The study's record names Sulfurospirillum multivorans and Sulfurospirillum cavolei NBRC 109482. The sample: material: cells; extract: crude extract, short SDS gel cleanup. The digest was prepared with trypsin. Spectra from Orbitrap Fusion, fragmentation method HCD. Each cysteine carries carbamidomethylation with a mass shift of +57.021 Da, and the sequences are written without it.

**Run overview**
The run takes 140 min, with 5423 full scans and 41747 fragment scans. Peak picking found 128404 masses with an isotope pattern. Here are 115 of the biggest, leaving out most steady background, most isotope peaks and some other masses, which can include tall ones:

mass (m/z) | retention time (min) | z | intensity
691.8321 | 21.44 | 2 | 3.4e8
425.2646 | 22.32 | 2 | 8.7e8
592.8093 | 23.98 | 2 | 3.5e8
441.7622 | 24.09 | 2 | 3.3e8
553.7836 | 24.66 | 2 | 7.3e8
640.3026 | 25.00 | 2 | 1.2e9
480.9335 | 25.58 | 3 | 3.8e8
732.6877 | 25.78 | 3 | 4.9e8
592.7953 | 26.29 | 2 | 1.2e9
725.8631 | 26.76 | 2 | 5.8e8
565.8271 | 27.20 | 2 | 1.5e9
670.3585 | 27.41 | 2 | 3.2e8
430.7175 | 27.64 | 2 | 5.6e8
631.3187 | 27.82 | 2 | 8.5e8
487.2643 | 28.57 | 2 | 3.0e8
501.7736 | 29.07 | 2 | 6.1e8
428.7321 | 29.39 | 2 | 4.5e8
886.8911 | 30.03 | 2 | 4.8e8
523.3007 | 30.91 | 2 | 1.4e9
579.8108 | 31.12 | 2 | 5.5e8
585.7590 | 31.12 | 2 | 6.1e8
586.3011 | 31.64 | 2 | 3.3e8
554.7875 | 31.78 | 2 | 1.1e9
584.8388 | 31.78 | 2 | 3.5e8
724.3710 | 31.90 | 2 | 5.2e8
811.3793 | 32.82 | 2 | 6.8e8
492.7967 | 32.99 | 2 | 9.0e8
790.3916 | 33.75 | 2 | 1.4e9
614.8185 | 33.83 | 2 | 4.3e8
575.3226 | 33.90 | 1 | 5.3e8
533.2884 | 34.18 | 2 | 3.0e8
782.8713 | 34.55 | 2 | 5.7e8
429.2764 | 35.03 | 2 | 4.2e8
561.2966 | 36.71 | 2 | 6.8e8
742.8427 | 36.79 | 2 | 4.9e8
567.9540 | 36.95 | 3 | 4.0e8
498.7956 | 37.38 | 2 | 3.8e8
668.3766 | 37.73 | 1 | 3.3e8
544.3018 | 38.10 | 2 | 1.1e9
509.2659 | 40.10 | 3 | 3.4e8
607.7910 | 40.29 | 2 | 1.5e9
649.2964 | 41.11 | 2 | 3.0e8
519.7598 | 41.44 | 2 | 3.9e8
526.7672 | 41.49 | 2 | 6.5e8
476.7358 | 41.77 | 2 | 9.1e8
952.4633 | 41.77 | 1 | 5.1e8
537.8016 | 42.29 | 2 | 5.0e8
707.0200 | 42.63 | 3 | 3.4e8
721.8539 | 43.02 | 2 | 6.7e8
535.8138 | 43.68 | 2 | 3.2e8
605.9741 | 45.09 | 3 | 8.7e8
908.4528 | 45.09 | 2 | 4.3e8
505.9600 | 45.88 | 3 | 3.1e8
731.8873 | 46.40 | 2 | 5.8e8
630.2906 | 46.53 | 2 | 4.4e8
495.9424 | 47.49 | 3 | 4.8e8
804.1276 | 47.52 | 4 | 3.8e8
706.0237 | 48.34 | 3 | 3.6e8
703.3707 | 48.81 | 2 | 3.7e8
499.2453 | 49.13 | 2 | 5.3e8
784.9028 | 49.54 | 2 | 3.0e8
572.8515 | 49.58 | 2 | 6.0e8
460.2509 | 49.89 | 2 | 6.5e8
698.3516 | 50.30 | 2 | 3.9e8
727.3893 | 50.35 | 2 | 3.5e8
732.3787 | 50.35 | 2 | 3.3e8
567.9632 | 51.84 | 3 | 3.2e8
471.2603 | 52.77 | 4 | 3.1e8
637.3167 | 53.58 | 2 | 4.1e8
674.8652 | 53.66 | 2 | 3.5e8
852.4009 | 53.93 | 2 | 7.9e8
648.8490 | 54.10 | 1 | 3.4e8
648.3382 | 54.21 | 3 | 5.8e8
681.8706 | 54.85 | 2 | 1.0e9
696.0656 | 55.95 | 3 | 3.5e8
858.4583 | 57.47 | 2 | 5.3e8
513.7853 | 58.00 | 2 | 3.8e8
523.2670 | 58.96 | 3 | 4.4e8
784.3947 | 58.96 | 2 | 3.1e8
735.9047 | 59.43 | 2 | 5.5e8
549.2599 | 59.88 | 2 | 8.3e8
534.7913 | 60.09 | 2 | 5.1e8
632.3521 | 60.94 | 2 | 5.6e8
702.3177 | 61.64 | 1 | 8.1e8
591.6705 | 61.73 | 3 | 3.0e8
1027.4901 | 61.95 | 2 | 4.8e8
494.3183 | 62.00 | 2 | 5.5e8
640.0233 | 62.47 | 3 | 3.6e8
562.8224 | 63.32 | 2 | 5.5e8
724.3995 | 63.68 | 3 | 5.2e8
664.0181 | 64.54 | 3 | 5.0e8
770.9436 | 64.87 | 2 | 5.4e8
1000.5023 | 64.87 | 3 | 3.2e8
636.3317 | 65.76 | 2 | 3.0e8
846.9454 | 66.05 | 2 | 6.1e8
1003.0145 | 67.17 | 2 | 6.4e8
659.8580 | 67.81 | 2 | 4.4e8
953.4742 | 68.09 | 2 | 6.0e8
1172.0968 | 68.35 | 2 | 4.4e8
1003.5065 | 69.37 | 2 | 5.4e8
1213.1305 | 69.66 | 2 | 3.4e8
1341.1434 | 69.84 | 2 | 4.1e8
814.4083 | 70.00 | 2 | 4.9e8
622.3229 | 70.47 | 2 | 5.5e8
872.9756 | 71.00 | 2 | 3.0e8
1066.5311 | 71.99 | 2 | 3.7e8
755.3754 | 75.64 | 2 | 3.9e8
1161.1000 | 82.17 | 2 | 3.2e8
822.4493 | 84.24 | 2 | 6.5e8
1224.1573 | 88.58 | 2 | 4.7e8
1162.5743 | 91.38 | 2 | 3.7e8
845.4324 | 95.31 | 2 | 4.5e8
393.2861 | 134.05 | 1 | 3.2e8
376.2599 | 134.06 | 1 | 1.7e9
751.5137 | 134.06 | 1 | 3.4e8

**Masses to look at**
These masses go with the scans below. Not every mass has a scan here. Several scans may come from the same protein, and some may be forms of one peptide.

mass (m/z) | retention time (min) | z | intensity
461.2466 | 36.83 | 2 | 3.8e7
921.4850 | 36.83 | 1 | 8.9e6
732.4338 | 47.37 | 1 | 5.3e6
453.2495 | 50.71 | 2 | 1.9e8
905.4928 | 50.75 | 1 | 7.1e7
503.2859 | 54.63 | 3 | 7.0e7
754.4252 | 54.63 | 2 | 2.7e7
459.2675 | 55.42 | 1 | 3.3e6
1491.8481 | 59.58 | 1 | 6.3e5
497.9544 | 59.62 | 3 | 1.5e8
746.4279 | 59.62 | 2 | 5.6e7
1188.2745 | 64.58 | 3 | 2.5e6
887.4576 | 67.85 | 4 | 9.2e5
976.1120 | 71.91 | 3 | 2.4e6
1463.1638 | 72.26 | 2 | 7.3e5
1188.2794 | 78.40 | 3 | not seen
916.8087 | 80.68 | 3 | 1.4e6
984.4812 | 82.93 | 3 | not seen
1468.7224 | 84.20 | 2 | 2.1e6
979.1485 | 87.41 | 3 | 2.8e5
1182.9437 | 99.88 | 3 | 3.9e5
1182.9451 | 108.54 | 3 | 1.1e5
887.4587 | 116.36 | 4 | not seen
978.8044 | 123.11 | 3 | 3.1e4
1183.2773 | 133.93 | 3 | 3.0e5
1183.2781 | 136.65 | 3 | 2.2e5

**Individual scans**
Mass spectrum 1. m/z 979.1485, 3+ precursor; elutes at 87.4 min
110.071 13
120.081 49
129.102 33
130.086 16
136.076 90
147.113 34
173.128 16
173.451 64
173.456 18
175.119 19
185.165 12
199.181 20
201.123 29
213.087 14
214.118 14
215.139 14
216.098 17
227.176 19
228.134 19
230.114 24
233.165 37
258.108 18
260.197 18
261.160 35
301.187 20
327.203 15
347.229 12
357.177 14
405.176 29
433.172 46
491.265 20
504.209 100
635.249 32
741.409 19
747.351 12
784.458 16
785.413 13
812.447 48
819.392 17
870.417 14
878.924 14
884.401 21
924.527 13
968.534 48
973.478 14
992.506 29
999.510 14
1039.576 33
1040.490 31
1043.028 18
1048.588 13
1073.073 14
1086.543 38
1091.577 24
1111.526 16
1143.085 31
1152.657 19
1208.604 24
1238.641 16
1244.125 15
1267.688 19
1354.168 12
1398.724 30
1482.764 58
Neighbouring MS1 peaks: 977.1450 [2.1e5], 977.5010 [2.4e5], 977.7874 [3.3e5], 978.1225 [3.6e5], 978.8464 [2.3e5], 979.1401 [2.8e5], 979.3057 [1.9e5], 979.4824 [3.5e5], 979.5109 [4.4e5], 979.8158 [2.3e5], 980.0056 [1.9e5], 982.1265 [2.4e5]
Sequence: QTGYAMLSSGSVQQVMDLAGVAHLCAIK (confidence 90%)
Protein: a variant or close relative of Pyruvate-ferredoxin/flavodoxin oxidoreductase (por, A0AA86AQI5)
Matched peaks: 110.071 imm(H), 129.102 y(1)-H2O, 130.086 y(1)-NH3, 136.076 imm(Y), 147.113 y(1), 213.087 b(2)-NH3, 228.134 int(AGV), 230.114 b(2), 260.197 y(2), 357.177 int(DLAG), 433.172 b(4)-NH3, 491.265 y(4), 504.209 b(5)-NH3, 635.249 b(6)-NH3, 741.409 y(6), 747.351 b(7)-H2O, 812.447 y(7), 968.534 y(9), 973.478 precursor-NH3+++, 1039.576 y(10), 1152.657 y(11), 1267.688 y(12), 1398.724 y(13)

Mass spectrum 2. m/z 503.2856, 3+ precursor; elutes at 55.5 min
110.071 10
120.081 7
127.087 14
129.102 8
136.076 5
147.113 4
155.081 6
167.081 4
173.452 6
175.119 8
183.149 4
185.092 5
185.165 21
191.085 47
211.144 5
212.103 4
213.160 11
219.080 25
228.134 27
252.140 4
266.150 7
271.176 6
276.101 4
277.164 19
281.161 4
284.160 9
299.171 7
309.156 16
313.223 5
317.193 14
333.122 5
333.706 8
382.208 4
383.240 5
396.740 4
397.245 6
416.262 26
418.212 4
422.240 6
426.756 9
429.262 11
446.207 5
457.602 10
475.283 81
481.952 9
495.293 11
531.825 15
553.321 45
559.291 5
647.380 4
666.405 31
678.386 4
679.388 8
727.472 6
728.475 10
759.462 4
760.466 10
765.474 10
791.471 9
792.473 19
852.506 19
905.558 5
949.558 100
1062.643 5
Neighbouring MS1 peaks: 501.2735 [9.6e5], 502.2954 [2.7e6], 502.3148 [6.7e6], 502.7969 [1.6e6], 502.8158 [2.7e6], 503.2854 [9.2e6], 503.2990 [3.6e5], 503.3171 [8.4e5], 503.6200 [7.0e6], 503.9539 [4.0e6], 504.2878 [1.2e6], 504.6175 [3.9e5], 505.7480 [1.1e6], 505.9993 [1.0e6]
Sequence: M[+15.9949]AGGLLPSVIHVAAR (confidence 99%)
Protein: Pyruvate-ferredoxin/flavodoxin oxidoreductase (por, A0AA86AQI5)
Matched peaks: 110.071 imm(H), 155.081 b(2)-CH4SO, 167.081 int(PS-H2O), 175.119 y(1), 183.149 int(LP-CO), 185.092 int(PS), 185.165 int(VI-CO), 191.085 a(2), 211.144 int(LP), 212.103 b(3)-CH4SO, 213.160 int(VI), 219.080 b(2), 228.134 int(GGL), 266.150 int(PSV-H2O), 276.101 b(3), 277.164 y(5)++, 284.160 int(PSV), 299.171 int(AGGL), 317.193 y(3), 333.122 b(4), 333.706 y(6)++, 382.208 b(5)-CH4SO, 383.240 y(7)++, 397.245 int(LPSV), 416.262 y(4), 418.212 a(5), 426.756 y(8)++, 446.207 b(5), 475.283 y(9)++, 481.952 precursor-CH4SO+++, 495.293 b(6)-CH4SO, 531.825 y(10)++, 553.321 y(5), 559.291 b(6), 666.405 y(6), 765.474 y(7), 852.506 y(8), 949.558 y(9), 1062.643 y(10)

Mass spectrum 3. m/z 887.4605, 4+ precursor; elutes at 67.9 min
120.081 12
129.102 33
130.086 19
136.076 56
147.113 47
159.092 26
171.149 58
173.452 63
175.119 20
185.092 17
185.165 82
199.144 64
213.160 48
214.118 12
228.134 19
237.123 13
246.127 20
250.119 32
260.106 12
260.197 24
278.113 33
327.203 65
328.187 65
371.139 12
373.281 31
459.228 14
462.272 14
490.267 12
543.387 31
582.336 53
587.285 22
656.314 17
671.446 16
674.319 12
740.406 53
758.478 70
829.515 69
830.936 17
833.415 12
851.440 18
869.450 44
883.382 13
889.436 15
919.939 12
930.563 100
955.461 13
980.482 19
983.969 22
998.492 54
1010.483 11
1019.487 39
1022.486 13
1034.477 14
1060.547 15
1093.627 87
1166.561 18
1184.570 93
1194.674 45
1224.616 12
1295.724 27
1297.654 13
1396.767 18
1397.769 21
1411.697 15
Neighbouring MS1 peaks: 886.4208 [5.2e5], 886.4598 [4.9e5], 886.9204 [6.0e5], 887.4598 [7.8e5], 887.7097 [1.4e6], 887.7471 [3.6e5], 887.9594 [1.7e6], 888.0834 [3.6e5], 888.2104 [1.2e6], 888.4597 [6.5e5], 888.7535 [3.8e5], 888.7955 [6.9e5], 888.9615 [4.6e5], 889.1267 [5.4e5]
Sequence: VVEMQSEGGAAGTVHGSLQAGALTTTYTASQGLLLK (confidence 99%)
Protein: Pyruvate-ferredoxin/flavodoxin oxidoreductase (por, A0AA86AQI5)
Matched peaks: 129.102 y(1)-H2O, 130.086 y(1)-NH3, 136.076 imm(Y), 147.113 y(1), 171.149 a(2), 199.144 b(2), 260.106 int(MQ), 260.197 y(2), 328.187 b(3), 373.281 y(3), 459.228 b(4), 543.387 y(5), 587.285 b(5), 656.314 b(6)-H2O, 671.446 y(6), 674.319 b(6), 758.478 y(7), 829.515 y(8), 919.939 b(19)++, 930.563 y(9), 955.461 b(20)++, 983.969 b(21)++, 1010.483 b(22)-H2O++, 1019.487 b(22)++, 1093.627 y(10), 1194.674 y(11), 1295.724 y(12), 1396.767 y(13), 1397.769 y(13) 13C

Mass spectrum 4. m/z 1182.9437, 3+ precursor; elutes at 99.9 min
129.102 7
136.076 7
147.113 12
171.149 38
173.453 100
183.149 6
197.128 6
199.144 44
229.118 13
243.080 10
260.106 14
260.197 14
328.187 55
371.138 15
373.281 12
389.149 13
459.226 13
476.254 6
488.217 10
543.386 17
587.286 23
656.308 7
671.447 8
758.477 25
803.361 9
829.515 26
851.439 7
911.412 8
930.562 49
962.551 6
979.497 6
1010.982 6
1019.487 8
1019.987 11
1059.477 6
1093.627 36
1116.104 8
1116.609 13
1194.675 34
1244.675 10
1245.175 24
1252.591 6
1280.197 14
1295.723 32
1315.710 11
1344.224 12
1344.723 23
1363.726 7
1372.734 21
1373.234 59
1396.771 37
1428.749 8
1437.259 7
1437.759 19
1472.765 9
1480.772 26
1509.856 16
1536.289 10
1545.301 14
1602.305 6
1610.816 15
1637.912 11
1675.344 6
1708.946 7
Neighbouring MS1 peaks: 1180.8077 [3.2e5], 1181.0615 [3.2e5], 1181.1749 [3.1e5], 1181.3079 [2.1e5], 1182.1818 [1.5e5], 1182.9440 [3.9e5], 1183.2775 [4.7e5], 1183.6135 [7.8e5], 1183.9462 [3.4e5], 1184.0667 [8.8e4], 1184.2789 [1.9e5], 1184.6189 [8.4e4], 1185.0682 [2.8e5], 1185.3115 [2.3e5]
The same neutral mass as scan 3, in a different charge state, but 32 min later. Recurring here: that scan's y(6), y(7), y(8), y(9), y(10), y(11), y(12) and y(13).
Sequence: VVEMQSEGGAAGTVHGSLQAGALTTTYTASQGLLLK (confidence 99%)
Protein: Pyruvate-ferredoxin/flavodoxin oxidoreductase (por, A0AA86AQI5)
Matched peaks: 129.102 y(1)-H2O, 136.076 imm(Y), 147.113 y(1), 171.149 a(2), 199.144 b(2), 229.118 int(VE), 260.106 int(MQ), 260.197 y(2), 328.187 b(3), 371.138 int(EMQ-H2O), 373.281 y(3), 389.149 int(EMQ), 459.226 b(4), 488.217 int(VEMQ), 543.386 y(5), 587.286 b(5), 656.308 b(6)-H2O, 671.447 y(6), 758.477 y(7), 803.361 b(7), 829.515 y(8), 930.562 y(9), 1010.982 b(22)-NH3++, 1019.487 b(22)++, 1019.987 b(22)++ 13C, 1059.477 b(11), 1093.627 y(10), 1116.104 y(22)++, 1116.609 y(22)++ 13C, 1194.675 y(11), 1244.675 y(25)++, 1245.175 y(25)++ 13C, 1280.197 y(26)++, 1295.723 y(12), 1315.710 y(27)++, 1344.224 y(28)++, 1344.723 y(28)++ 13C, 1363.726 y(29)-H2O++, 1372.734 y(29)++, 1373.234 y(29)++ 13C, 1396.771 y(13), 1428.749 y(30)-NH3++, 1437.259 y(30)++, 1437.759 y(30)++ 13C, 1480.772 y(31)++, 1509.856 y(14), 1536.289 y(32)-NH3++, 1637.912 y(16), 1708.946 y(17)

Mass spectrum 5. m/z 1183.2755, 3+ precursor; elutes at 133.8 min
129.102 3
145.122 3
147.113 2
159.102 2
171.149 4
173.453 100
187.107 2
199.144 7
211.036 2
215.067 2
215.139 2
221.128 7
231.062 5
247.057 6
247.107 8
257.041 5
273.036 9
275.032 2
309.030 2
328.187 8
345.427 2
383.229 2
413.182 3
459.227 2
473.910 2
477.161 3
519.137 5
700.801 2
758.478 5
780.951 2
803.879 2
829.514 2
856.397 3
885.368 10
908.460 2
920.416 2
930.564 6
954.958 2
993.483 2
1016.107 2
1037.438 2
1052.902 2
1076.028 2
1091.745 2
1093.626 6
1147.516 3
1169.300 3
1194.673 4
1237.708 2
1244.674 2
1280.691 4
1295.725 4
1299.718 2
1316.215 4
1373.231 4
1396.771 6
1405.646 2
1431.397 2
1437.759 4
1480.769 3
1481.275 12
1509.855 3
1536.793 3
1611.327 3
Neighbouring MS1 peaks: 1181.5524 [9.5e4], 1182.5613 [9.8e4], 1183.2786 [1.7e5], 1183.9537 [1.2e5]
Sequence: VVEMQSEGGAAGTVHGSLQAGALTTTYTASQGLLLK with an M+1 precursor (confidence 60%) or VVEMQSEGGAAGTVHGSLQ[+0.9840]AGALTTTYTASQGLLLK (confidence 15%)
The 1 Da shift has two readings: isotope or deamidation.
Protein: Pyruvate-ferredoxin/flavodoxin oxidoreductase (por, A0AA86AQI5), if the peptide is right
Matched peaks (top candidate): 129.102 y(1)-H2O, 147.113 y(1), 171.149 a(2), 199.144 b(2), 328.187 b(3), 459.227 b(4), 758.478 y(7), 829.514 y(8), 930.564 y(9), 1076.028 b(23)++, 1093.626 y(10), 1194.673 y(11), 1244.674 y(25)++, 1295.725 y(12), 1396.771 y(13), 1480.769 y(31)++, 1481.275 y(31)++ 13C, 1509.855 y(14)

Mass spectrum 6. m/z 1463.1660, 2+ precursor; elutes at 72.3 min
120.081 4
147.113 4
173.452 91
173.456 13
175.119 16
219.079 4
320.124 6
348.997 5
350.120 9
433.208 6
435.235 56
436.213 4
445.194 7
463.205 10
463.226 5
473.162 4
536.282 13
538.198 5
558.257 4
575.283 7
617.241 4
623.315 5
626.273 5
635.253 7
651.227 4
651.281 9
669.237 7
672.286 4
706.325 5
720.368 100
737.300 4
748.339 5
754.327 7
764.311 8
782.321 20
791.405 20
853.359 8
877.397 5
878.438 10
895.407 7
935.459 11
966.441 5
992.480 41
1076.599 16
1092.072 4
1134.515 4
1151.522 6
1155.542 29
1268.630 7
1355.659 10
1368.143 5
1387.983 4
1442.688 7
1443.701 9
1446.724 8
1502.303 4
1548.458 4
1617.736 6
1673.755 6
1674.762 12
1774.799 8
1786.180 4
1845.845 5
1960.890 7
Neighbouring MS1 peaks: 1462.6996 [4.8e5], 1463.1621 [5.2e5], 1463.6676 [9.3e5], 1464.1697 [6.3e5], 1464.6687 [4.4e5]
Sequence: LFGESMMIANATGCSSIYGGSAPSTPYR (confidence 90%)
Protein: a variant or close relative of Pyruvate-ferredoxin/flavodoxin oxidoreductase (por, A0AA86AQI5)
Matched peaks: 120.081 imm(F), 175.119 y(1), 219.079 int(SM), 350.120 int(SMM), 435.235 y(3), 463.205 int(SMMI), 536.282 y(4), 623.315 y(5), 720.368 y(6), 791.405 y(7), 878.438 y(8), 935.459 y(9), 992.480 y(10), 1155.542 y(11), 1268.630 y(12), 1355.659 y(13), 1442.688 y(14), 1443.701 y(14) 13C

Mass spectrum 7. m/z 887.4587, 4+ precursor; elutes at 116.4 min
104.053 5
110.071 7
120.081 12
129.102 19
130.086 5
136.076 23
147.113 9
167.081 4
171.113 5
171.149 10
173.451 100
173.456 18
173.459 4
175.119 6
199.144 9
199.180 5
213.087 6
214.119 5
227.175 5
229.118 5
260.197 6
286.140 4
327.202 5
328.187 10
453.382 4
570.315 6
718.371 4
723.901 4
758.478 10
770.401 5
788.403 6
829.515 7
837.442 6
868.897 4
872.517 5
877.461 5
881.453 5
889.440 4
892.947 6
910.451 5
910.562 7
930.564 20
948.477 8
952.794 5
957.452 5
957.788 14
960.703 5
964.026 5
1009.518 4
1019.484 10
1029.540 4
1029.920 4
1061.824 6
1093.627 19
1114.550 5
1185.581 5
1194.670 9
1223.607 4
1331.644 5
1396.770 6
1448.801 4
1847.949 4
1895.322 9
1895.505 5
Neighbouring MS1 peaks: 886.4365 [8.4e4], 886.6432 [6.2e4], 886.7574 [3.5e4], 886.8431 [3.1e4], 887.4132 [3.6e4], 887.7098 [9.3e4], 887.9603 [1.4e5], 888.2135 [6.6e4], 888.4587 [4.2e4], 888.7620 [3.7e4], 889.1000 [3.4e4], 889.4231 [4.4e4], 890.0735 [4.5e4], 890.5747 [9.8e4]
The same neutral mass as scan 4, at another charge, but 16 min later. Recurring here: scan 4's y(1), y(2), y(7), y(8), y(9), y(10), y(11) and y(13).
Sequence: VVEMQSEGGAAGTVHGSLQAGALTTTYTASQGLLLK (confidence 90%)
Protein: Pyruvate-ferredoxin/flavodoxin oxidoreductase (por, A0AA86AQI5)
Matched peaks: 104.053 imm(M), 110.071 imm(H), 129.102 y(1)-H2O, 130.086 y(1)-NH3, 136.076 imm(Y), 147.113 y(1), 171.149 a(2), 199.144 b(2), 260.197 y(2), 328.187 b(3), 758.478 y(7), 829.515 y(8), 930.564 y(9), 1019.484 b(22)++, 1093.627 y(10), 1194.670 y(11), 1396.770 y(13)

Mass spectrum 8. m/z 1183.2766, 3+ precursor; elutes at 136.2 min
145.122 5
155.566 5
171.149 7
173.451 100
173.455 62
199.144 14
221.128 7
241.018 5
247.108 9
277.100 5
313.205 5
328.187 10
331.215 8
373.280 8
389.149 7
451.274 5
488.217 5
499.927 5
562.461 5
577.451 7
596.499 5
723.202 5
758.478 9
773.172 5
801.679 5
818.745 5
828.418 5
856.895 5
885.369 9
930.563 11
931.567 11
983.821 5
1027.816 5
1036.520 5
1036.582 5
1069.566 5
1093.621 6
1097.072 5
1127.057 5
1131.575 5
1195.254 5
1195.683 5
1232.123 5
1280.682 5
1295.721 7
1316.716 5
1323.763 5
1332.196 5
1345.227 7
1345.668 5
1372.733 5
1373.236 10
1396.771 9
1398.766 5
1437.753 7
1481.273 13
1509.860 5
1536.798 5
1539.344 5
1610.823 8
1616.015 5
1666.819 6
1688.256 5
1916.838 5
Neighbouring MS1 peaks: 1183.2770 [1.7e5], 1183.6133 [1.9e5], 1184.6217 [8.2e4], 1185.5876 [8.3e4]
Against scan 3, the neutral mass is about 1.00 Da heavier. Shared peaks include scan 3's b(2), b(3), y(3), y(7), y(9), y(10), y(12) and y(13).
Sequence: VVEMQSEGGAAGTVHGSLQ[+0.9840]AGALTTTYTASQGLLLK (confidence 65%) or VVEMQSEGGAAGTVHGSLQAGALTTTYTASQGLLLK with an M+1 precursor (confidence 10%)
The 1 Da shift has two readings: isotope or deamidation.
Protein: Pyruvate-ferredoxin/flavodoxin oxidoreductase (por, A0AA86AQI5), if the peptide is right
Matched peaks (top candidate): 171.149 a(2), 199.144 b(2), 328.187 b(3), 373.280 y(3), 389.149 int(EMQ), 488.217 int(VEMQ), 758.478 y(7), 930.563 y(9), 931.567 y(9) 13C, 1093.621 y(10), 1127.057 b(24)++, 1280.682 y(26)++, 1295.721 y(12), 1373.236 y(29)++, 1396.771 y(13), 1437.753 y(30)++, 1481.273 y(31)++, 1509.860 y(14), 1536.798 y(32)-NH3++, 1610.823 y(33)++, 1666.819 y(34)-NH3++

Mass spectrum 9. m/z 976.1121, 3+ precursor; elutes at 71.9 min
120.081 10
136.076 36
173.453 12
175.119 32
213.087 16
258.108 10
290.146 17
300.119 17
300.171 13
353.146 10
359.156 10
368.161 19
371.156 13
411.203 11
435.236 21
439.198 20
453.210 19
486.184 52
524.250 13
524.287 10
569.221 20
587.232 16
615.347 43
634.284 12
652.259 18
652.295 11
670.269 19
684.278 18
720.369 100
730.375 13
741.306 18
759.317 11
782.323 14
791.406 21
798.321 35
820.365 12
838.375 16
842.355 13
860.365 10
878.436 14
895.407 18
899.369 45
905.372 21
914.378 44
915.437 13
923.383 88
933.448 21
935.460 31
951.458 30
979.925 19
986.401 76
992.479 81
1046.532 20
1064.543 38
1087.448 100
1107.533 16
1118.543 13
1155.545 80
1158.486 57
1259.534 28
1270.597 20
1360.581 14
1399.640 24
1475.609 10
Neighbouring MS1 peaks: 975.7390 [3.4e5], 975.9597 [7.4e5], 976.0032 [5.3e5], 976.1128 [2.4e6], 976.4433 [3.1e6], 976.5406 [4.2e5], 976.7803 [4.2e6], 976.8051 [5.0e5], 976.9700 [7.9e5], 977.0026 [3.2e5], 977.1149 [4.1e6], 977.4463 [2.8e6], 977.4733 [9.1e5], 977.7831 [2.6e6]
Sequence: LFGESMMIANATGCSSIYGGSAPSTPYR with an M+1 precursor (confidence 80%) or LFGESMMIAN[+0.9840]ATGCSSIYGGSAPSTPYR (confidence 10%)
The 1 Da shift has two readings: isotope or deamidation.
Protein: a variant or close relative of Pyruvate-ferredoxin/flavodoxin oxidoreductase (por, A0AA86AQI5)
Matched peaks (top candidate): 120.081 imm(F), 136.076 imm(Y), 175.119 y(1), 300.171 b(3)-H2O, 435.236 y(3), 720.369 y(6), 791.406 y(7), 878.436 y(8), 935.460 y(9), 992.479 y(10), 1155.545 y(11)

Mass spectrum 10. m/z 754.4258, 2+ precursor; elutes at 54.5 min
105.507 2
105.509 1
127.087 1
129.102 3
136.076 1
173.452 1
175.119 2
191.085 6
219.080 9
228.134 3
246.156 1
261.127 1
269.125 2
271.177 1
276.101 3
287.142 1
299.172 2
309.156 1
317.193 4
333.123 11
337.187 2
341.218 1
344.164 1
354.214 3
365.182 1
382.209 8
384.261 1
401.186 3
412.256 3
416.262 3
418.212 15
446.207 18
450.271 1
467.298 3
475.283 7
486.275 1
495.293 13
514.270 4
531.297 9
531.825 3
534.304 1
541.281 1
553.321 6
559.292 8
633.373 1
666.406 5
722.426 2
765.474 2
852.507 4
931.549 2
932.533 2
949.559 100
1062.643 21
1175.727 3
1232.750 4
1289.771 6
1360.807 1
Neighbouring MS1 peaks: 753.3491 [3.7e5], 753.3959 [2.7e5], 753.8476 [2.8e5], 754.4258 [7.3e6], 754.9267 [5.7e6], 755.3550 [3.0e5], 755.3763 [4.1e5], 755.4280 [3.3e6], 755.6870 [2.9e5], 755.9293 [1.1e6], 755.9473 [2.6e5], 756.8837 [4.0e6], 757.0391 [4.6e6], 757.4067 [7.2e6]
Same neutral mass as scan 2, at another charge. Recurring here: that scan's y(5), y(6), y(7), y(8), y(9), y(9)++, y(10) and y(10)++.
Sequence: M[+15.9949]AGGLLPSVIHVAAR (confidence 99%)
Protein: Pyruvate-ferredoxin/flavodoxin oxidoreductase (por, A0AA86AQI5)
Matched peaks: 175.119 y(1), 191.085 a(2), 219.080 b(2), 228.134 int(GGL), 246.156 y(2), 269.125 b(4)-CH4SO, 276.101 b(3), 299.172 int(AGGL), 317.193 y(3), 333.123 b(4), 341.218 int(GGLL), 382.209 b(5)-CH4SO, 416.262 y(4), 418.212 a(5), 446.207 b(5), 475.283 y(9)++, 495.293 b(6)-CH4SO, 531.297 a(6), 531.825 y(10)++, 534.304 int(PSVIH), 541.281 b(6)-H2O, 553.321 y(5), 559.292 b(6), 633.373 int(PSVIHV), 666.406 y(6), 722.426 precursor-CH4SO++, 765.474 y(7), 852.507 y(8), 931.549 y(9)-H2O, 932.533 y(9)-NH3, 949.559 y(9), 1062.643 y(10), 1175.727 y(11), 1232.750 y(12), 1289.771 y(13), 1360.807 y(14)

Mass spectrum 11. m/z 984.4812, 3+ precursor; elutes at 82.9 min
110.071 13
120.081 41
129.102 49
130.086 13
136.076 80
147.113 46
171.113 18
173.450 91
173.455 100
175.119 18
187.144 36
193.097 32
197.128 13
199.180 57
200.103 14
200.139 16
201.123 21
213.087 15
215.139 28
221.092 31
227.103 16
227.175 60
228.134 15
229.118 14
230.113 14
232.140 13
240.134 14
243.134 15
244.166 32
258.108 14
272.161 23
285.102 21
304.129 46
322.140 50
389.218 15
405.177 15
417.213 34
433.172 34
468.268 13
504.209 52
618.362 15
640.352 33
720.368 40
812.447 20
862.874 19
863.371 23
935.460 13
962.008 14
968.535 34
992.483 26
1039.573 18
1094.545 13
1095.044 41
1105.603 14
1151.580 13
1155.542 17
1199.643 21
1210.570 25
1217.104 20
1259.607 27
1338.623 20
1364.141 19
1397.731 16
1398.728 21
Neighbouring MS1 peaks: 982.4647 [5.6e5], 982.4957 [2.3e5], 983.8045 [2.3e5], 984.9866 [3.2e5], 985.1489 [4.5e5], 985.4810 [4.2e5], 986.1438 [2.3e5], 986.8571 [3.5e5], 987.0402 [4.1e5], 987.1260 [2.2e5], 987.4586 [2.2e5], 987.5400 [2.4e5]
Compared with scan 1, the neutral mass is about 16.00 Da heavier. The peaks in common include that scan's b(2), y(1), y(7), y(9), y(10) and y(13).
Sequence: QTGYAM[+15.9949]LSSGSVQQVMDLAGVAHLCAIK (confidence 55%)
Protein: a variant or close relative of Pyruvate-ferredoxin/flavodoxin oxidoreductase (por, A0AA86AQI5), if the peptide is right
Matched peaks: 110.071 imm(H), 129.102 y(1)-H2O, 130.086 y(1)-NH3, 136.076 imm(Y), 147.113 y(1), 213.087 b(2)-NH3, 228.134 int(AGV), 230.113 b(2), 304.129 int(TGY-H2O), 322.140 int(TGY), 433.172 b(4)-NH3, 504.209 b(5)-NH3, 812.447 y(7), 968.535 y(9), 1039.573 y(10), 1398.728 y(13)

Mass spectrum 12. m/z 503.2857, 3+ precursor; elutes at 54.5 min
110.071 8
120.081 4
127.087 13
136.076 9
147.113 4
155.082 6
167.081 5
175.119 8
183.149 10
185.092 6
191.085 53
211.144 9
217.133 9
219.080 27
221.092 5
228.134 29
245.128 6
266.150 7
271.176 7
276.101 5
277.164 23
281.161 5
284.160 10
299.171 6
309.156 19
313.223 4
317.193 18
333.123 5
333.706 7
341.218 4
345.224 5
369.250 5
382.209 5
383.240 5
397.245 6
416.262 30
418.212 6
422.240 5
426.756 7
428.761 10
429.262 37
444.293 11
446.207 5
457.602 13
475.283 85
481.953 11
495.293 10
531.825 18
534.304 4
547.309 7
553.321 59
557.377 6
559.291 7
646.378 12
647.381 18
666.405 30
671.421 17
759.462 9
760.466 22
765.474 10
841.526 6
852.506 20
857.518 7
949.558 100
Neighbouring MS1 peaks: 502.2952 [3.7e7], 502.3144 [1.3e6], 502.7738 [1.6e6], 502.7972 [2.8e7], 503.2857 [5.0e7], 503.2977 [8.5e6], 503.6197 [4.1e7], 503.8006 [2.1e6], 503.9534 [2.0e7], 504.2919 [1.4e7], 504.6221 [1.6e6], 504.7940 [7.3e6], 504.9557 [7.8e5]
Same precursor as scan 2. Recurring here: that scan's y(6)++, y(7), y(7)++, y(8), y(8)++, y(9), y(9)++ and y(10)++.
Sequence: M[+15.9949]AGGLLPSVIHVAAR (confidence 99%)
Protein: Pyruvate-ferredoxin/flavodoxin oxidoreductase (por, A0AA86AQI5)
Matched peaks: 110.071 imm(H), 155.082 b(2)-CH4SO, 167.081 int(PS-H2O), 175.119 y(1), 183.149 int(LP-CO), 185.092 int(PS), 191.085 a(2), 211.144 int(LP), 219.080 b(2), 228.134 int(GGL), 266.150 int(PSV-H2O), 276.101 b(3), 277.164 y(5)++, 284.160 int(PSV), 299.171 int(AGGL), 317.193 y(3), 333.123 b(4), 333.706 y(6)++, 341.218 int(GGLL), 382.209 b(5)-CH4SO, 383.240 y(7)++, 397.245 int(LPSV), 416.262 y(4), 418.212 a(5), 426.756 y(8)++, 446.207 b(5), 475.283 y(9)++, 481.953 precursor-CH4SO+++, 495.293 b(6)-CH4SO, 531.825 y(10)++, 534.304 int(PSVIH), 553.321 y(5), 559.291 b(6), 666.405 y(6), 765.474 y(7), 852.506 y(8), 949.558 y(9)

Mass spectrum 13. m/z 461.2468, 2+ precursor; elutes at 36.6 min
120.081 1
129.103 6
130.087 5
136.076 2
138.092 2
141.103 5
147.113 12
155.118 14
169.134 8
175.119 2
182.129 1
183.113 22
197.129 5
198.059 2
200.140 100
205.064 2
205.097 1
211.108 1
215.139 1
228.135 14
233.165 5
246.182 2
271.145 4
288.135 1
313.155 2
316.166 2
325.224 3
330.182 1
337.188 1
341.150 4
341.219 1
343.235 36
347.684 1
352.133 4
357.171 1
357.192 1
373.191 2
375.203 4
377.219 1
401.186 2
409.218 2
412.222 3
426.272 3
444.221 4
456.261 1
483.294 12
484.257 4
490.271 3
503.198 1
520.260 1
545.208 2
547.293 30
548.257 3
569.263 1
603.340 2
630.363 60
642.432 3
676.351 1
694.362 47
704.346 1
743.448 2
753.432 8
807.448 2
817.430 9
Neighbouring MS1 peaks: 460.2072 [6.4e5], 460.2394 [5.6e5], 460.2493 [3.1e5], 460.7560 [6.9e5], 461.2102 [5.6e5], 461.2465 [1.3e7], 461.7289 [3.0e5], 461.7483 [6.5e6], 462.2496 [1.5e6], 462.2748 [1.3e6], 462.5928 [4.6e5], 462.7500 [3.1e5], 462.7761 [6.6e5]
Sequence: NLFGM[+15.9949]PVK (confidence 99%)
Protein: Pyruvate-ferredoxin/flavodoxin oxidoreductase (por, A0AA86AQI5)
Matched peaks: 120.081 imm(F), 129.103 y(1)-H2O, 130.087 y(1)-NH3, 147.113 y(1), 169.134 int(PV-CO), 197.129 int(PV), 200.140 a(2), 205.064 int(GM[+15.9949]), 205.097 int(FG), 211.108 b(2)-NH3, 228.135 b(2), 246.182 y(2), 325.224 y(3)-H2O, 343.235 y(3), 347.684 y(6)++, 352.133 int(FGM[+15.9949]), 357.192 b(3)-H2O, 375.203 b(3), 401.186 int(GM[+15.9949]PV), 426.272 y(4)-CH4SO, 483.294 y(5)-CH4SO, 490.271 y(4), 547.293 y(5), 630.363 y(6)-CH4SO, 694.362 y(6), 743.448 y(7)-CH4SO, 807.448 y(7)

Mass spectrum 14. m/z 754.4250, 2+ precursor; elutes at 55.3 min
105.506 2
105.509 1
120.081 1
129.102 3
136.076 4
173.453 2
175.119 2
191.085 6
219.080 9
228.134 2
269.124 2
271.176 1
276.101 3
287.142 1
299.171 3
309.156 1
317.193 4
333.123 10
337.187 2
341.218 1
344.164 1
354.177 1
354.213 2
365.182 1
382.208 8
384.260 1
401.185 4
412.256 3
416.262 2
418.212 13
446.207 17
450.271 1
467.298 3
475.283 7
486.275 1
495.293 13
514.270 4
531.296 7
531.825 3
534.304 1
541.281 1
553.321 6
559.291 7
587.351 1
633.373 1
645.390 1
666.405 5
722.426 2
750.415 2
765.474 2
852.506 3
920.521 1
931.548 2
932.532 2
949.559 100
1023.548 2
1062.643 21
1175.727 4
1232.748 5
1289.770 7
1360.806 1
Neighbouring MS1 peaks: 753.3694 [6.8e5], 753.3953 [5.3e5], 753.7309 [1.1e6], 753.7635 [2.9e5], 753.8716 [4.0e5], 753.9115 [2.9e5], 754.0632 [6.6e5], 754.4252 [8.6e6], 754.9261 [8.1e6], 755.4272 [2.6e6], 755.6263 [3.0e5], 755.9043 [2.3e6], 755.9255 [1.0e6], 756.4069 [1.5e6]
Same neutral mass as scan 12, at another charge. Recurring here: that scan's y(4), y(5), y(6), y(7), y(8), y(9), y(9)++ and y(10)++.
Sequence: M[+15.9949]AGGLLPSVIHVAAR (confidence 99%)
Protein: Pyruvate-ferredoxin/flavodoxin oxidoreductase (por, A0AA86AQI5)
Matched peaks: 175.119 y(1), 191.085 a(2), 219.080 b(2), 228.134 int(GGL), 269.124 b(4)-CH4SO, 276.101 b(3), 299.171 int(AGGL), 317.193 y(3), 333.123 b(4), 341.218 int(GGLL), 382.208 b(5)-CH4SO, 416.262 y(4), 418.212 a(5), 446.207 b(5), 475.283 y(9)++, 495.293 b(6)-CH4SO, 531.296 a(6), 531.825 y(10)++, 534.304 int(PSVIH), 541.281 b(6)-H2O, 553.321 y(5), 559.291 b(6), 633.373 int(PSVIHV), 645.390 y(13)++, 666.405 y(6), 722.426 precursor-CH4SO++, 765.474 y(7), 852.506 y(8), 931.548 y(9)-H2O, 932.532 y(9)-NH3, 949.559 y(9), 1062.643 y(10), 1175.727 y(11), 1232.748 y(12), 1289.770 y(13), 1360.806 y(14)

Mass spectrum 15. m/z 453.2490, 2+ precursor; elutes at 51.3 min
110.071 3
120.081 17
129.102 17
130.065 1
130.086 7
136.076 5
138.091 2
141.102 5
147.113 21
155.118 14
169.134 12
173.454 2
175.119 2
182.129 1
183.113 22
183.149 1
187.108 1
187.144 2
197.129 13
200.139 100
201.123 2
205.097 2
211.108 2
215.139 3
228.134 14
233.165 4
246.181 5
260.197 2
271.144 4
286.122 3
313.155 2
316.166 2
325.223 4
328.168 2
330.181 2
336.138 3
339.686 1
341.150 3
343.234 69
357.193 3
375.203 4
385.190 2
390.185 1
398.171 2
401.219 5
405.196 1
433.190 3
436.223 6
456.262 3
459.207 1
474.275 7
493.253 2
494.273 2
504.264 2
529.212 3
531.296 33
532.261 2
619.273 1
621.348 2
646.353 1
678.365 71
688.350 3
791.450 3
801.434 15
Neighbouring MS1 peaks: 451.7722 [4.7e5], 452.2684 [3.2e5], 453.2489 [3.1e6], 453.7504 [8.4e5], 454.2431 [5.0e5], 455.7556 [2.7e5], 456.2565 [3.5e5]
Against scan 13, this peptide measures about 16.00 Da lighter. The peaks in common include that scan's b(2), b(3), y(1), y(2) and y(3). Shifted by that mass, divided by the ion's charge: that scan's y(4) to 474.275, y(5) to 531.296, y(6) to 678.365, y(6)++ to 339.686, y(7) to 791.450.
Sequence: NLFGMPVK (confidence 99%)
Protein: Pyruvate-ferredoxin/flavodoxin oxidoreductase (por, A0AA86AQI5)
Matched peaks: 120.081 imm(F), 129.102 y(1)-H2O, 130.086 y(1)-NH3, 147.113 y(1), 169.134 int(PV-CO), 197.129 int(PV), 200.139 a(2), 205.097 int(FG), 211.108 b(2)-NH3, 228.134 b(2), 246.181 y(2), 286.122 int(GMP), 325.223 y(3)-H2O, 328.168 int(MPV), 336.138 int(FGM), 339.686 y(6)++, 343.234 y(3), 357.193 b(3)-H2O, 375.203 b(3), 385.190 int(GMPV), 433.190 int(FGMP), 456.262 y(4)-H2O, 474.275 y(4), 531.296 y(5), 678.365 y(6), 791.450 y(7)

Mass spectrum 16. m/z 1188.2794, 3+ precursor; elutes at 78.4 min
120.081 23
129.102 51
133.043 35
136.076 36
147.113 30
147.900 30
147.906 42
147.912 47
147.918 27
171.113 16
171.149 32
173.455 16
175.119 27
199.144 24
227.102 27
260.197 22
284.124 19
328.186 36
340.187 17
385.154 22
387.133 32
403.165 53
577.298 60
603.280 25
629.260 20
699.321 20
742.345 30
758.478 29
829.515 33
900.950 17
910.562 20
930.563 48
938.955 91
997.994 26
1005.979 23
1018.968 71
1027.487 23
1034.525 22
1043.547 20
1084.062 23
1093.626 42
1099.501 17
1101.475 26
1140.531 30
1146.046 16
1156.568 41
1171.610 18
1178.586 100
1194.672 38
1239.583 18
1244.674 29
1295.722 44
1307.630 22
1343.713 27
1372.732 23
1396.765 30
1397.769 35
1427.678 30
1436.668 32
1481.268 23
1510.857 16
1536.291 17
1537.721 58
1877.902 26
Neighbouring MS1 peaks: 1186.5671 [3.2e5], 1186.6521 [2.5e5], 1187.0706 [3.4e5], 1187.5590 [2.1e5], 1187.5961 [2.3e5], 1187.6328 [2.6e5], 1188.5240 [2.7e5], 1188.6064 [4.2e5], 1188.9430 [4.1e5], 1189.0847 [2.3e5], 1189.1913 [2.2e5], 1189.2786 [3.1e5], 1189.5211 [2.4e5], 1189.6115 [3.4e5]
Relative to scan 3, the neutral mass is about 16.00 Da heavier. Shared peaks include that scan's y(2), y(7), y(8), y(9), y(10), y(11), y(12) and y(13). Shifted by that mass, divided by the ion's charge: scan 3's b(5) to 603.280, b(22)++ to 1027.487.
Sequence: VVEM[+15.9949]QSEGGAAGTVHGSLQAGALTTTYTASQGLLLK (confidence 90%)
Protein: Pyruvate-ferredoxin/flavodoxin oxidoreductase (por, A0AA86AQI5)
Matched peaks: 129.102 y(1)-H2O, 136.076 imm(Y), 147.113 y(1), 171.149 a(2), 199.144 b(2), 260.197 y(2), 328.186 b(3), 603.280 b(5), 758.478 y(7), 829.515 y(8), 930.563 y(9), 1018.968 b(22)-NH3++, 1027.487 b(22)++, 1093.626 y(10), 1194.672 y(11), 1244.674 y(25)++, 1295.722 y(12), 1372.732 y(29)++, 1396.765 y(13), 1397.769 y(13) 13C, 1536.291 y(32)-NH3++

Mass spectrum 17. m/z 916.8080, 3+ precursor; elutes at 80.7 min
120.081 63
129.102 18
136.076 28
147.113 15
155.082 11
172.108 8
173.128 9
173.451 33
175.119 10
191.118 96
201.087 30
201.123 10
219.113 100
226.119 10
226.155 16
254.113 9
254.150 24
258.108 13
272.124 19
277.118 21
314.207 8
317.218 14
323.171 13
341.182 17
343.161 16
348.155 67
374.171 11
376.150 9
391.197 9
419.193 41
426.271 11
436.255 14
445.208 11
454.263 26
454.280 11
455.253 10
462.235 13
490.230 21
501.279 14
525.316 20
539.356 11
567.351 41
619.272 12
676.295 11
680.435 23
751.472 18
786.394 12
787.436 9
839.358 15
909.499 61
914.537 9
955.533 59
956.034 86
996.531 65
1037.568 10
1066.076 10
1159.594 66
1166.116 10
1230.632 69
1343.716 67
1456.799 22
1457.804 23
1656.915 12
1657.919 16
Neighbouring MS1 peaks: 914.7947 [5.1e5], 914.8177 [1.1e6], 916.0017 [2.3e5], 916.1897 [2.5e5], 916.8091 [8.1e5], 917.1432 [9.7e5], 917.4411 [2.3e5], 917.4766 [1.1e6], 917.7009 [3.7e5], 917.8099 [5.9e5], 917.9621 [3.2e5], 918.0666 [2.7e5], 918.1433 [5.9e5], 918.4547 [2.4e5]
Sequence: AFEAAEAYPGVSLIIAYSPCIAHGIK (confidence 90%)
Protein: a variant or close relative of Pyruvate-ferredoxin/flavodoxin oxidoreductase (por, A0AA86AQI5)
Matched peaks: 120.081 imm(F), 129.102 y(1)-H2O, 136.076 imm(Y), 147.113 y(1), 191.118 a(2), 219.113 b(2), 254.113 int(EAA-H2O), 254.150 int(PGV), 272.124 int(EAA), 314.207 int(SLI), 317.218 y(3), 341.182 int(PGVS), 343.161 int(AAEA), 348.155 b(3), 391.197 a(4), 419.193 b(4), 454.263 int(PGVSL), 454.280 y(4), 462.235 a(5), 490.230 b(5), 525.316 y(5), 567.351 int(PGVSLI), 619.272 b(6)

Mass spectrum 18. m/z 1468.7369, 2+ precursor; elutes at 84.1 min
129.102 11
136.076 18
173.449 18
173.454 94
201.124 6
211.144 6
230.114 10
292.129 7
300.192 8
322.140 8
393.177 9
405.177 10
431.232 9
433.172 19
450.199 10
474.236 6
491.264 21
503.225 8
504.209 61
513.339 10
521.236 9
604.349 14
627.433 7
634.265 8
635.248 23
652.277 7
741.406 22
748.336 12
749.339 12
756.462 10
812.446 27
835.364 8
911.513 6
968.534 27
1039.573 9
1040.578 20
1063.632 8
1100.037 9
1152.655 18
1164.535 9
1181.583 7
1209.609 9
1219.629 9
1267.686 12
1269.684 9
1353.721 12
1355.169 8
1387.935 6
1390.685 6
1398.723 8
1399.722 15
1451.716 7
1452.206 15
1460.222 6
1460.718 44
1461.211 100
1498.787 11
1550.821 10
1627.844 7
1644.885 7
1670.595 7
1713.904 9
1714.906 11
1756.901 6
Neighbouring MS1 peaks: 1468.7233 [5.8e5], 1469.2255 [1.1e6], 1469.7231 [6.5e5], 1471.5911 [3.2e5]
Sequence: QTGYAMLSSGSVQQVMDLAGVAHLCAIK with an M+1 precursor (confidence 98%)
Protein: a variant or close relative of Pyruvate-ferredoxin/flavodoxin oxidoreductase (por, A0AA86AQI5)
Matched peaks: 129.102 y(1)-H2O, 136.076 imm(Y), 230.114 b(2), 292.129 int(GYA), 322.140 int(TGY), 393.177 int(TGYA), 433.172 b(4)-NH3, 450.199 b(4), 474.236 y(4)-NH3, 491.264 y(4), 503.225 b(5)-H2O, 504.209 b(5)-NH3, 521.236 b(5), 604.349 y(5), 634.265 b(6)-H2O, 635.248 b(6)-NH3, 652.277 b(6), 741.406 y(6), 748.336 b(7)-NH3, 749.339 b(7)-NH3 13C, 812.446 y(7), 835.364 b(8)-NH3, 911.513 y(8), 968.534 y(9), 1039.573 y(10), 1040.578 y(10) 13C, 1152.655 y(11), 1164.535 b(12)-H2O, 1267.686 y(12), 1398.723 y(13), 1399.722 y(13) 13C

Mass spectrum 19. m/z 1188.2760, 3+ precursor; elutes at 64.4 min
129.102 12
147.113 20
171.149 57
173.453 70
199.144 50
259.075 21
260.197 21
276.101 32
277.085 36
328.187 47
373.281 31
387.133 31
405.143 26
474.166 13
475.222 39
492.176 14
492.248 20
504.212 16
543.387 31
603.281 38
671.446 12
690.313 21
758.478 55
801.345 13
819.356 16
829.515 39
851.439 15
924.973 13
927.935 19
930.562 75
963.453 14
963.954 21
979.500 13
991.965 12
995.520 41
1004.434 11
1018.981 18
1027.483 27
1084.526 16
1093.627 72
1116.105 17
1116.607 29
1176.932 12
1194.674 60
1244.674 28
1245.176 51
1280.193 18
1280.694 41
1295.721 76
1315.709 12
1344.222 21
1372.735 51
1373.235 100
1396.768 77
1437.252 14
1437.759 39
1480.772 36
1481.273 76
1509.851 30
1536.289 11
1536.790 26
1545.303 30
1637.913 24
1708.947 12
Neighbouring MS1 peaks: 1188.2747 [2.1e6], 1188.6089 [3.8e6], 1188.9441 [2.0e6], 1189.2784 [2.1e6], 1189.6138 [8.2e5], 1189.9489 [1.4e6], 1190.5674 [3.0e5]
The same precursor as scan 16, but 14 min earlier. Recurring here: scan 16's y(8), y(9), y(10), y(11), y(12), y(13), y(25)++ and y(29)++.
Sequence: VVEM[+15.9949]QSEGGAAGTVHGSLQAGALTTTYTASQGLLLK (confidence 99%)
Protein: Pyruvate-ferredoxin/flavodoxin oxidoreductase (por, A0AA86AQI5)
Matched peaks: 129.102 y(1)-H2O, 147.113 y(1), 171.149 a(2), 199.144 b(2), 259.075 int(EM[+15.9949]-H2O), 260.197 y(2), 276.101 int(M[+15.9949]Q), 277.085 int(EM[+15.9949]), 328.187 b(3), 373.281 y(3), 387.133 int(EM[+15.9949]Q-H2O), 405.143 int(EM[+15.9949]Q), 475.222 b(4), 492.176 int(EM[+15.9949]QS), 504.212 int(VEM[+15.9949]Q), 543.387 y(5), 603.281 b(5), 671.446 y(6), 690.313 b(6), 758.478 y(7), 801.345 b(7)-H2O, 819.356 b(7), 829.515 y(8), 927.935 b(19)++, 930.562 y(9), 963.453 b(20)++, 963.954 b(20)++ 13C, 991.965 b(21)++, 1004.434 b(10), 1027.483 b(22)++, 1093.627 y(10), 1116.105 y(22)++, 1116.607 y(22)++ 13C, 1194.674 y(11), 1244.674 y(25)++, 1245.176 y(25)++ 13C, 1280.193 y(26)++, 1280.694 y(26)++ 13C, 1295.721 y(12), 1315.709 y(27)++, 1344.222 y(28)++, 1372.735 y(29)++, 1373.235 y(29)++ 13C, 1396.768 y(13), 1437.252 y(30)++, 1437.759 y(30)++ 13C, 1480.772 y(31)++, 1481.273 y(31)++ 13C, 1509.851 y(14), 1536.289 y(32)-NH3++, 1536.790 y(32)-NH3++ 13C, 1637.913 y(16), 1708.947 y(17)

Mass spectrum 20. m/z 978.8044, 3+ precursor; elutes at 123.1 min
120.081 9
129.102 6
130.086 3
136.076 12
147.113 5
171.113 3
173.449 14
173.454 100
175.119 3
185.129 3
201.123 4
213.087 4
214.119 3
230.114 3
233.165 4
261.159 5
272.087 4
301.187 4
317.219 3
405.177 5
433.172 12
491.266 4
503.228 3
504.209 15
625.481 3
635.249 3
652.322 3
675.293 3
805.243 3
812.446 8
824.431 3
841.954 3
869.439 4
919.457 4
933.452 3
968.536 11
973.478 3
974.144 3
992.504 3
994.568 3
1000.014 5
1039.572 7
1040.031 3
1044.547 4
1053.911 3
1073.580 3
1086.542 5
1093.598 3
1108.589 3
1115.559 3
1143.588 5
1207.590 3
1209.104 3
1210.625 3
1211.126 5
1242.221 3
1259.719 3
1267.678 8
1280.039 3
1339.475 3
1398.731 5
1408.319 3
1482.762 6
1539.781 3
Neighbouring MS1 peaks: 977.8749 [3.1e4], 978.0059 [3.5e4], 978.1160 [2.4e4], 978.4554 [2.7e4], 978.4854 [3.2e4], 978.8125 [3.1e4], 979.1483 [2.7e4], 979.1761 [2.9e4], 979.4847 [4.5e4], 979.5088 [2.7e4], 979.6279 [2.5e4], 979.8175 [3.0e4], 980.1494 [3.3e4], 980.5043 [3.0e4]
Sequence: [-17.0265]-QTGYAM[+15.9949]LSSGSVQQVMDLAGVAHLCAIK (confidence 45%) or [-17.0265]-QTGYAMLSSGSVQQVM[+15.9949]DLAGVAHLCAIK (confidence 45%)
The fragments leave the site open.
Protein: a variant or close relative of Pyruvate-ferredoxin/flavodoxin oxidoreductase (por, A0AA86AQI5)
Matched peaks (top candidate): 129.102 y(1)-H2O, 130.086 y(1)-NH3, 136.076 imm(Y), 147.113 y(1), 213.087 b(2), 405.177 a(4), 433.172 b(4), 491.266 y(4), 504.209 b(5), 812.446 y(7), 968.536 y(9), 1039.572 y(10), 1207.590 y(23)-NH3++, 1267.678 y(12), 1398.731 y(13)

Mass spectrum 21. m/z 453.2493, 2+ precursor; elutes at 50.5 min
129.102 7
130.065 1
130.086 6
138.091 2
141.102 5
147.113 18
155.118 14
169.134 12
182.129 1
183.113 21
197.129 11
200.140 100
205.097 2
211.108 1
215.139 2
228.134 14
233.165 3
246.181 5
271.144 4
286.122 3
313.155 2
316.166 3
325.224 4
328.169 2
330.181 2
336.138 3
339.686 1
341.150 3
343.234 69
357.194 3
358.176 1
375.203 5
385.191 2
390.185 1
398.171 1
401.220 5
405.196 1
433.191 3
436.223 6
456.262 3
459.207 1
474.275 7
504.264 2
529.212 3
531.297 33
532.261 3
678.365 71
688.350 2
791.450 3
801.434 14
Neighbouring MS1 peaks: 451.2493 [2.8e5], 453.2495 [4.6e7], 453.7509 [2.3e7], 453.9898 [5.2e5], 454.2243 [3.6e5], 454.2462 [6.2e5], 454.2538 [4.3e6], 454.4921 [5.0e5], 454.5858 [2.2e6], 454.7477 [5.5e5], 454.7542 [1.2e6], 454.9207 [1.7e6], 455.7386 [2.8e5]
The same precursor as scan 15. Recurring here: that scan's y(1), y(2), y(3), y(4), y(5), y(6), y(6)++ and y(7).
Sequence: NLFGMPVK (confidence 99%)
Protein: Pyruvate-ferredoxin/flavodoxin oxidoreductase (por, A0AA86AQI5)
Matched peaks: 129.102 y(1)-H2O, 130.086 y(1)-NH3, 147.113 y(1), 169.134 int(PV-CO), 197.129 int(PV), 200.140 a(2), 205.097 int(FG), 211.108 b(2)-NH3, 228.134 b(2), 246.181 y(2), 286.122 int(GMP), 325.224 y(3)-H2O, 328.169 int(MPV), 336.138 int(FGM), 339.686 y(6)++, 343.234 y(3), 357.194 b(3)-H2O, 358.176 b(3)-NH3, 375.203 b(3), 385.191 int(GMPV), 433.191 int(FGMP), 456.262 y(4)-H2O, 474.275 y(4), 531.297 y(5), 678.365 y(6), 791.450 y(7)

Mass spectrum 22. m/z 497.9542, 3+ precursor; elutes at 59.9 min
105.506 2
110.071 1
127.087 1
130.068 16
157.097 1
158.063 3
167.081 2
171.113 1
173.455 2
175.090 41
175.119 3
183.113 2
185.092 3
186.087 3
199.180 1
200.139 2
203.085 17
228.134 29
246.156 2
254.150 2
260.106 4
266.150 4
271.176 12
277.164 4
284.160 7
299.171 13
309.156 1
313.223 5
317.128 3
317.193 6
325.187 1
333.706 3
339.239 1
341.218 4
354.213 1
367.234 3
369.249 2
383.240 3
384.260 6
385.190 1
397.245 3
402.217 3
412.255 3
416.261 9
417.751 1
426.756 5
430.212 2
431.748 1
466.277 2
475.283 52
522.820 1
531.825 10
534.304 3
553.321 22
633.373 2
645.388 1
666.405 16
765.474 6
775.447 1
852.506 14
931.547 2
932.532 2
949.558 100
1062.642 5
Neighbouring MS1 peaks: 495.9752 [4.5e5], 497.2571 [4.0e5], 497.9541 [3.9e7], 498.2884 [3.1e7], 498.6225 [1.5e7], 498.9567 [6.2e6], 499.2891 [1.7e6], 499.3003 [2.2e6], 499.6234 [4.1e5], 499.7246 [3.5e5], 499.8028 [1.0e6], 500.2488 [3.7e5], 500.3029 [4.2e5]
Against scan 2, this peptide measures about 15.99 Da lighter. The peaks in common include scan 2's y(7), y(7)++, y(8), y(8)++, y(9), y(9)++, y(10) and y(10)++. Shifted by that mass: that scan's b(2) to 203.085, b(3) to 260.106, b(4) to 317.128, b(5) to 430.212.
Sequence: MAGGLLPSVIHVAAR (confidence 99%)
Protein: Pyruvate-ferredoxin/flavodoxin oxidoreductase (por, A0AA86AQI5)
Matched peaks: 110.071 imm(H), 157.097 int(PS-CO), 167.081 int(PS-H2O), 171.113 int(GL), 175.090 a(2), 175.119 y(1), 185.092 int(PS), 186.087 int(AGG), 203.085 b(2), 228.134 int(GGL), 246.156 y(2), 260.106 b(3), 266.150 int(PSV-H2O), 277.164 y(5)++, 284.160 int(PSV), 299.171 int(AGGL), 317.128 b(4), 317.193 y(3), 333.706 y(6)++, 341.218 int(GGLL), 383.240 y(7)++, 397.245 int(LPSV), 402.217 a(5), 416.261 y(4), 417.751 y(8)-H2O++, 426.756 y(8)++, 430.212 b(5), 466.277 y(9)-H2O++, 475.283 y(9)++, 522.820 y(10)-H2O++, 531.825 y(10)++, 534.304 int(PSVIH), 553.321 y(5), 633.373 int(PSVIHV), 645.388 y(13)++, 666.405 y(6), 765.474 y(7), 852.506 y(8), 931.547 y(9)-H2O, 932.532 y(9)-NH3, 949.558 y(9), 1062.642 y(10)

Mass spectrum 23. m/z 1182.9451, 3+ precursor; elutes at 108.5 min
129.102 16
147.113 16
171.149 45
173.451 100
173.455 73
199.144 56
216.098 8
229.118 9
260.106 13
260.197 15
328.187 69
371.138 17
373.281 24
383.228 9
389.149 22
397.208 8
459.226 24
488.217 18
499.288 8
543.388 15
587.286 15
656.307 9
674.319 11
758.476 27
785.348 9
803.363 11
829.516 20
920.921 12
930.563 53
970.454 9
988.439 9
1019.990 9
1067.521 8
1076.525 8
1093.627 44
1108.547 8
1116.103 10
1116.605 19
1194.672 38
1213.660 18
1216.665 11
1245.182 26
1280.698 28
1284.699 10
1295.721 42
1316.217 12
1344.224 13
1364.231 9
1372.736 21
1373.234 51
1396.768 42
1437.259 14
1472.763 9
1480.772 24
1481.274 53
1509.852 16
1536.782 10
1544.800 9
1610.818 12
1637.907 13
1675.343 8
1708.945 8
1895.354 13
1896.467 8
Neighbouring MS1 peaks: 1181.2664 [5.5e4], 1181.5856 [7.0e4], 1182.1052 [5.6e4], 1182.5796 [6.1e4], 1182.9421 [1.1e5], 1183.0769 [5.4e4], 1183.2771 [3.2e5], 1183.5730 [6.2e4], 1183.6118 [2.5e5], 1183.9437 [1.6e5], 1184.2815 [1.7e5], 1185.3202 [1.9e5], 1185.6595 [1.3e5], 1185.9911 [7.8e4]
The same neutral mass as scan 3, at another charge, but 41 min later. The peaks in common include scan 3's y(5), y(7), y(8), y(9), y(10), y(11), y(12) and y(13).
Sequence: VVEMQSEGGAAGTVHGSLQAGALTTTYTASQGLLLK (confidence 99%)
Protein: Pyruvate-ferredoxin/flavodoxin oxidoreductase (por, A0AA86AQI5)
Matched peaks: 129.102 y(1)-H2O, 147.113 y(1), 171.149 a(2), 199.144 b(2), 216.098 int(QS), 229.118 int(VE), 260.106 int(MQ), 260.197 y(2), 328.187 b(3), 371.138 int(EMQ-H2O), 373.281 y(3), 389.149 int(EMQ), 459.226 b(4), 488.217 int(VEMQ), 543.388 y(5), 587.286 b(5), 656.307 b(6)-H2O, 674.319 b(6), 758.476 y(7), 785.348 b(7)-H2O, 803.363 b(7), 829.516 y(8), 930.563 y(9), 988.439 b(10), 1067.521 b(23)-NH3++, 1093.627 y(10), 1116.103 y(22)++, 1116.605 y(22)++ 13C, 1194.672 y(11), 1295.721 y(12), 1344.224 y(28)++, 1364.231 y(29)-NH3++, 1372.736 y(29)++, 1373.234 y(29)++ 13C, 1396.768 y(13), 1437.259 y(30)++, 1480.772 y(31)++, 1481.274 y(31)++ 13C, 1509.852 y(14), 1544.800 y(32)++, 1637.907 y(16), 1708.945 y(17)

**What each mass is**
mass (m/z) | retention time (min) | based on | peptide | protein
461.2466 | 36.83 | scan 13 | NLFGM[+15.9949]PVK | por
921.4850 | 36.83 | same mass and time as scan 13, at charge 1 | NLFGM[+15.9949]PVK | por
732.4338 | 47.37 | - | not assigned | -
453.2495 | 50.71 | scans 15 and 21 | NLFGMPVK | por
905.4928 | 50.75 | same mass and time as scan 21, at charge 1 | NLFGMPVK | por
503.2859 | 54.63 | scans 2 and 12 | M[+15.9949]AGGLLPSVIHVAAR | por
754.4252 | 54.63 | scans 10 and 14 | M[+15.9949]AGGLLPSVIHVAAR | por
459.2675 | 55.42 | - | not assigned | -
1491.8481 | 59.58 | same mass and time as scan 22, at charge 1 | MAGGLLPSVIHVAAR | por
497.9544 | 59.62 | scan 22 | MAGGLLPSVIHVAAR | por
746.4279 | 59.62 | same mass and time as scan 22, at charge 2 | MAGGLLPSVIHVAAR | por
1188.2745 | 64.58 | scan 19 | VVEM[+15.9949]QSEGGAAGTVHGSLQAGALTTTYTASQGLLLK | por
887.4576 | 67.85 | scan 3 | VVEMQSEGGAAGTVHGSLQAGALTTTYTASQGLLLK | por
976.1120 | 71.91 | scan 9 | LFGESMMIANATGCSSIYGGSAPSTPYR with an M+1 precursor (uncertain) | a variant or close relative of por
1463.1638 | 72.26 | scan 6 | LFGESMMIANATGCSSIYGGSAPSTPYR | a variant or close relative of por
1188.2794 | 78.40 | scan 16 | VVEM[+15.9949]QSEGGAAGTVHGSLQAGALTTTYTASQGLLLK | por
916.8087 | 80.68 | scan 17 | AFEAAEAYPGVSLIIAYSPCIAHGIK | a variant or close relative of por
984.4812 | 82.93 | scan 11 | QTGYAM[+15.9949]LSSGSVQQVMDLAGVAHLCAIK (uncertain) | a variant or close relative of por, if the peptide is right
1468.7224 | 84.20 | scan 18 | QTGYAMLSSGSVQQVMDLAGVAHLCAIK with an M+1 precursor | a variant or close relative of por
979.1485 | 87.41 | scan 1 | QTGYAMLSSGSVQQVMDLAGVAHLCAIK | a variant or close relative of por
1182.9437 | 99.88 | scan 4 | VVEMQSEGGAAGTVHGSLQAGALTTTYTASQGLLLK | por
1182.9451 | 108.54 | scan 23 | VVEMQSEGGAAGTVHGSLQAGALTTTYTASQGLLLK | por
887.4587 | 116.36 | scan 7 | VVEMQSEGGAAGTVHGSLQAGALTTTYTASQGLLLK | por
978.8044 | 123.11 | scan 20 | [-17.0265]-QTGYAM[+15.9949]LSSGSVQQVMDLAGVAHLCAIK (site uncertain) | a variant or close relative of por
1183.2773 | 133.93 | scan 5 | VVEMQSEGGAAGTVHGSLQAGALTTTYTASQGLLLK with an M+1 precursor (uncertain) | por, if the peptide is right
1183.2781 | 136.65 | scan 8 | VVEMQSEGGAAGTVHGSLQ[+0.9840]AGALTTTYTASQGLLLK (uncertain) | por, if the peptide is right

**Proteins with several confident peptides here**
- Scans 1, 2, 3, 4, 6, 7, 9, 10, 12, 13, 14, 15, 16, 17, 18, 19, 20, 21, 22 and 23: 6 peptides of Pyruvate-ferredoxin/flavodoxin oxidoreductase (por, A0AA86AQI5) or of its close relatives. Scans 5, 8 and 11 may belong here too.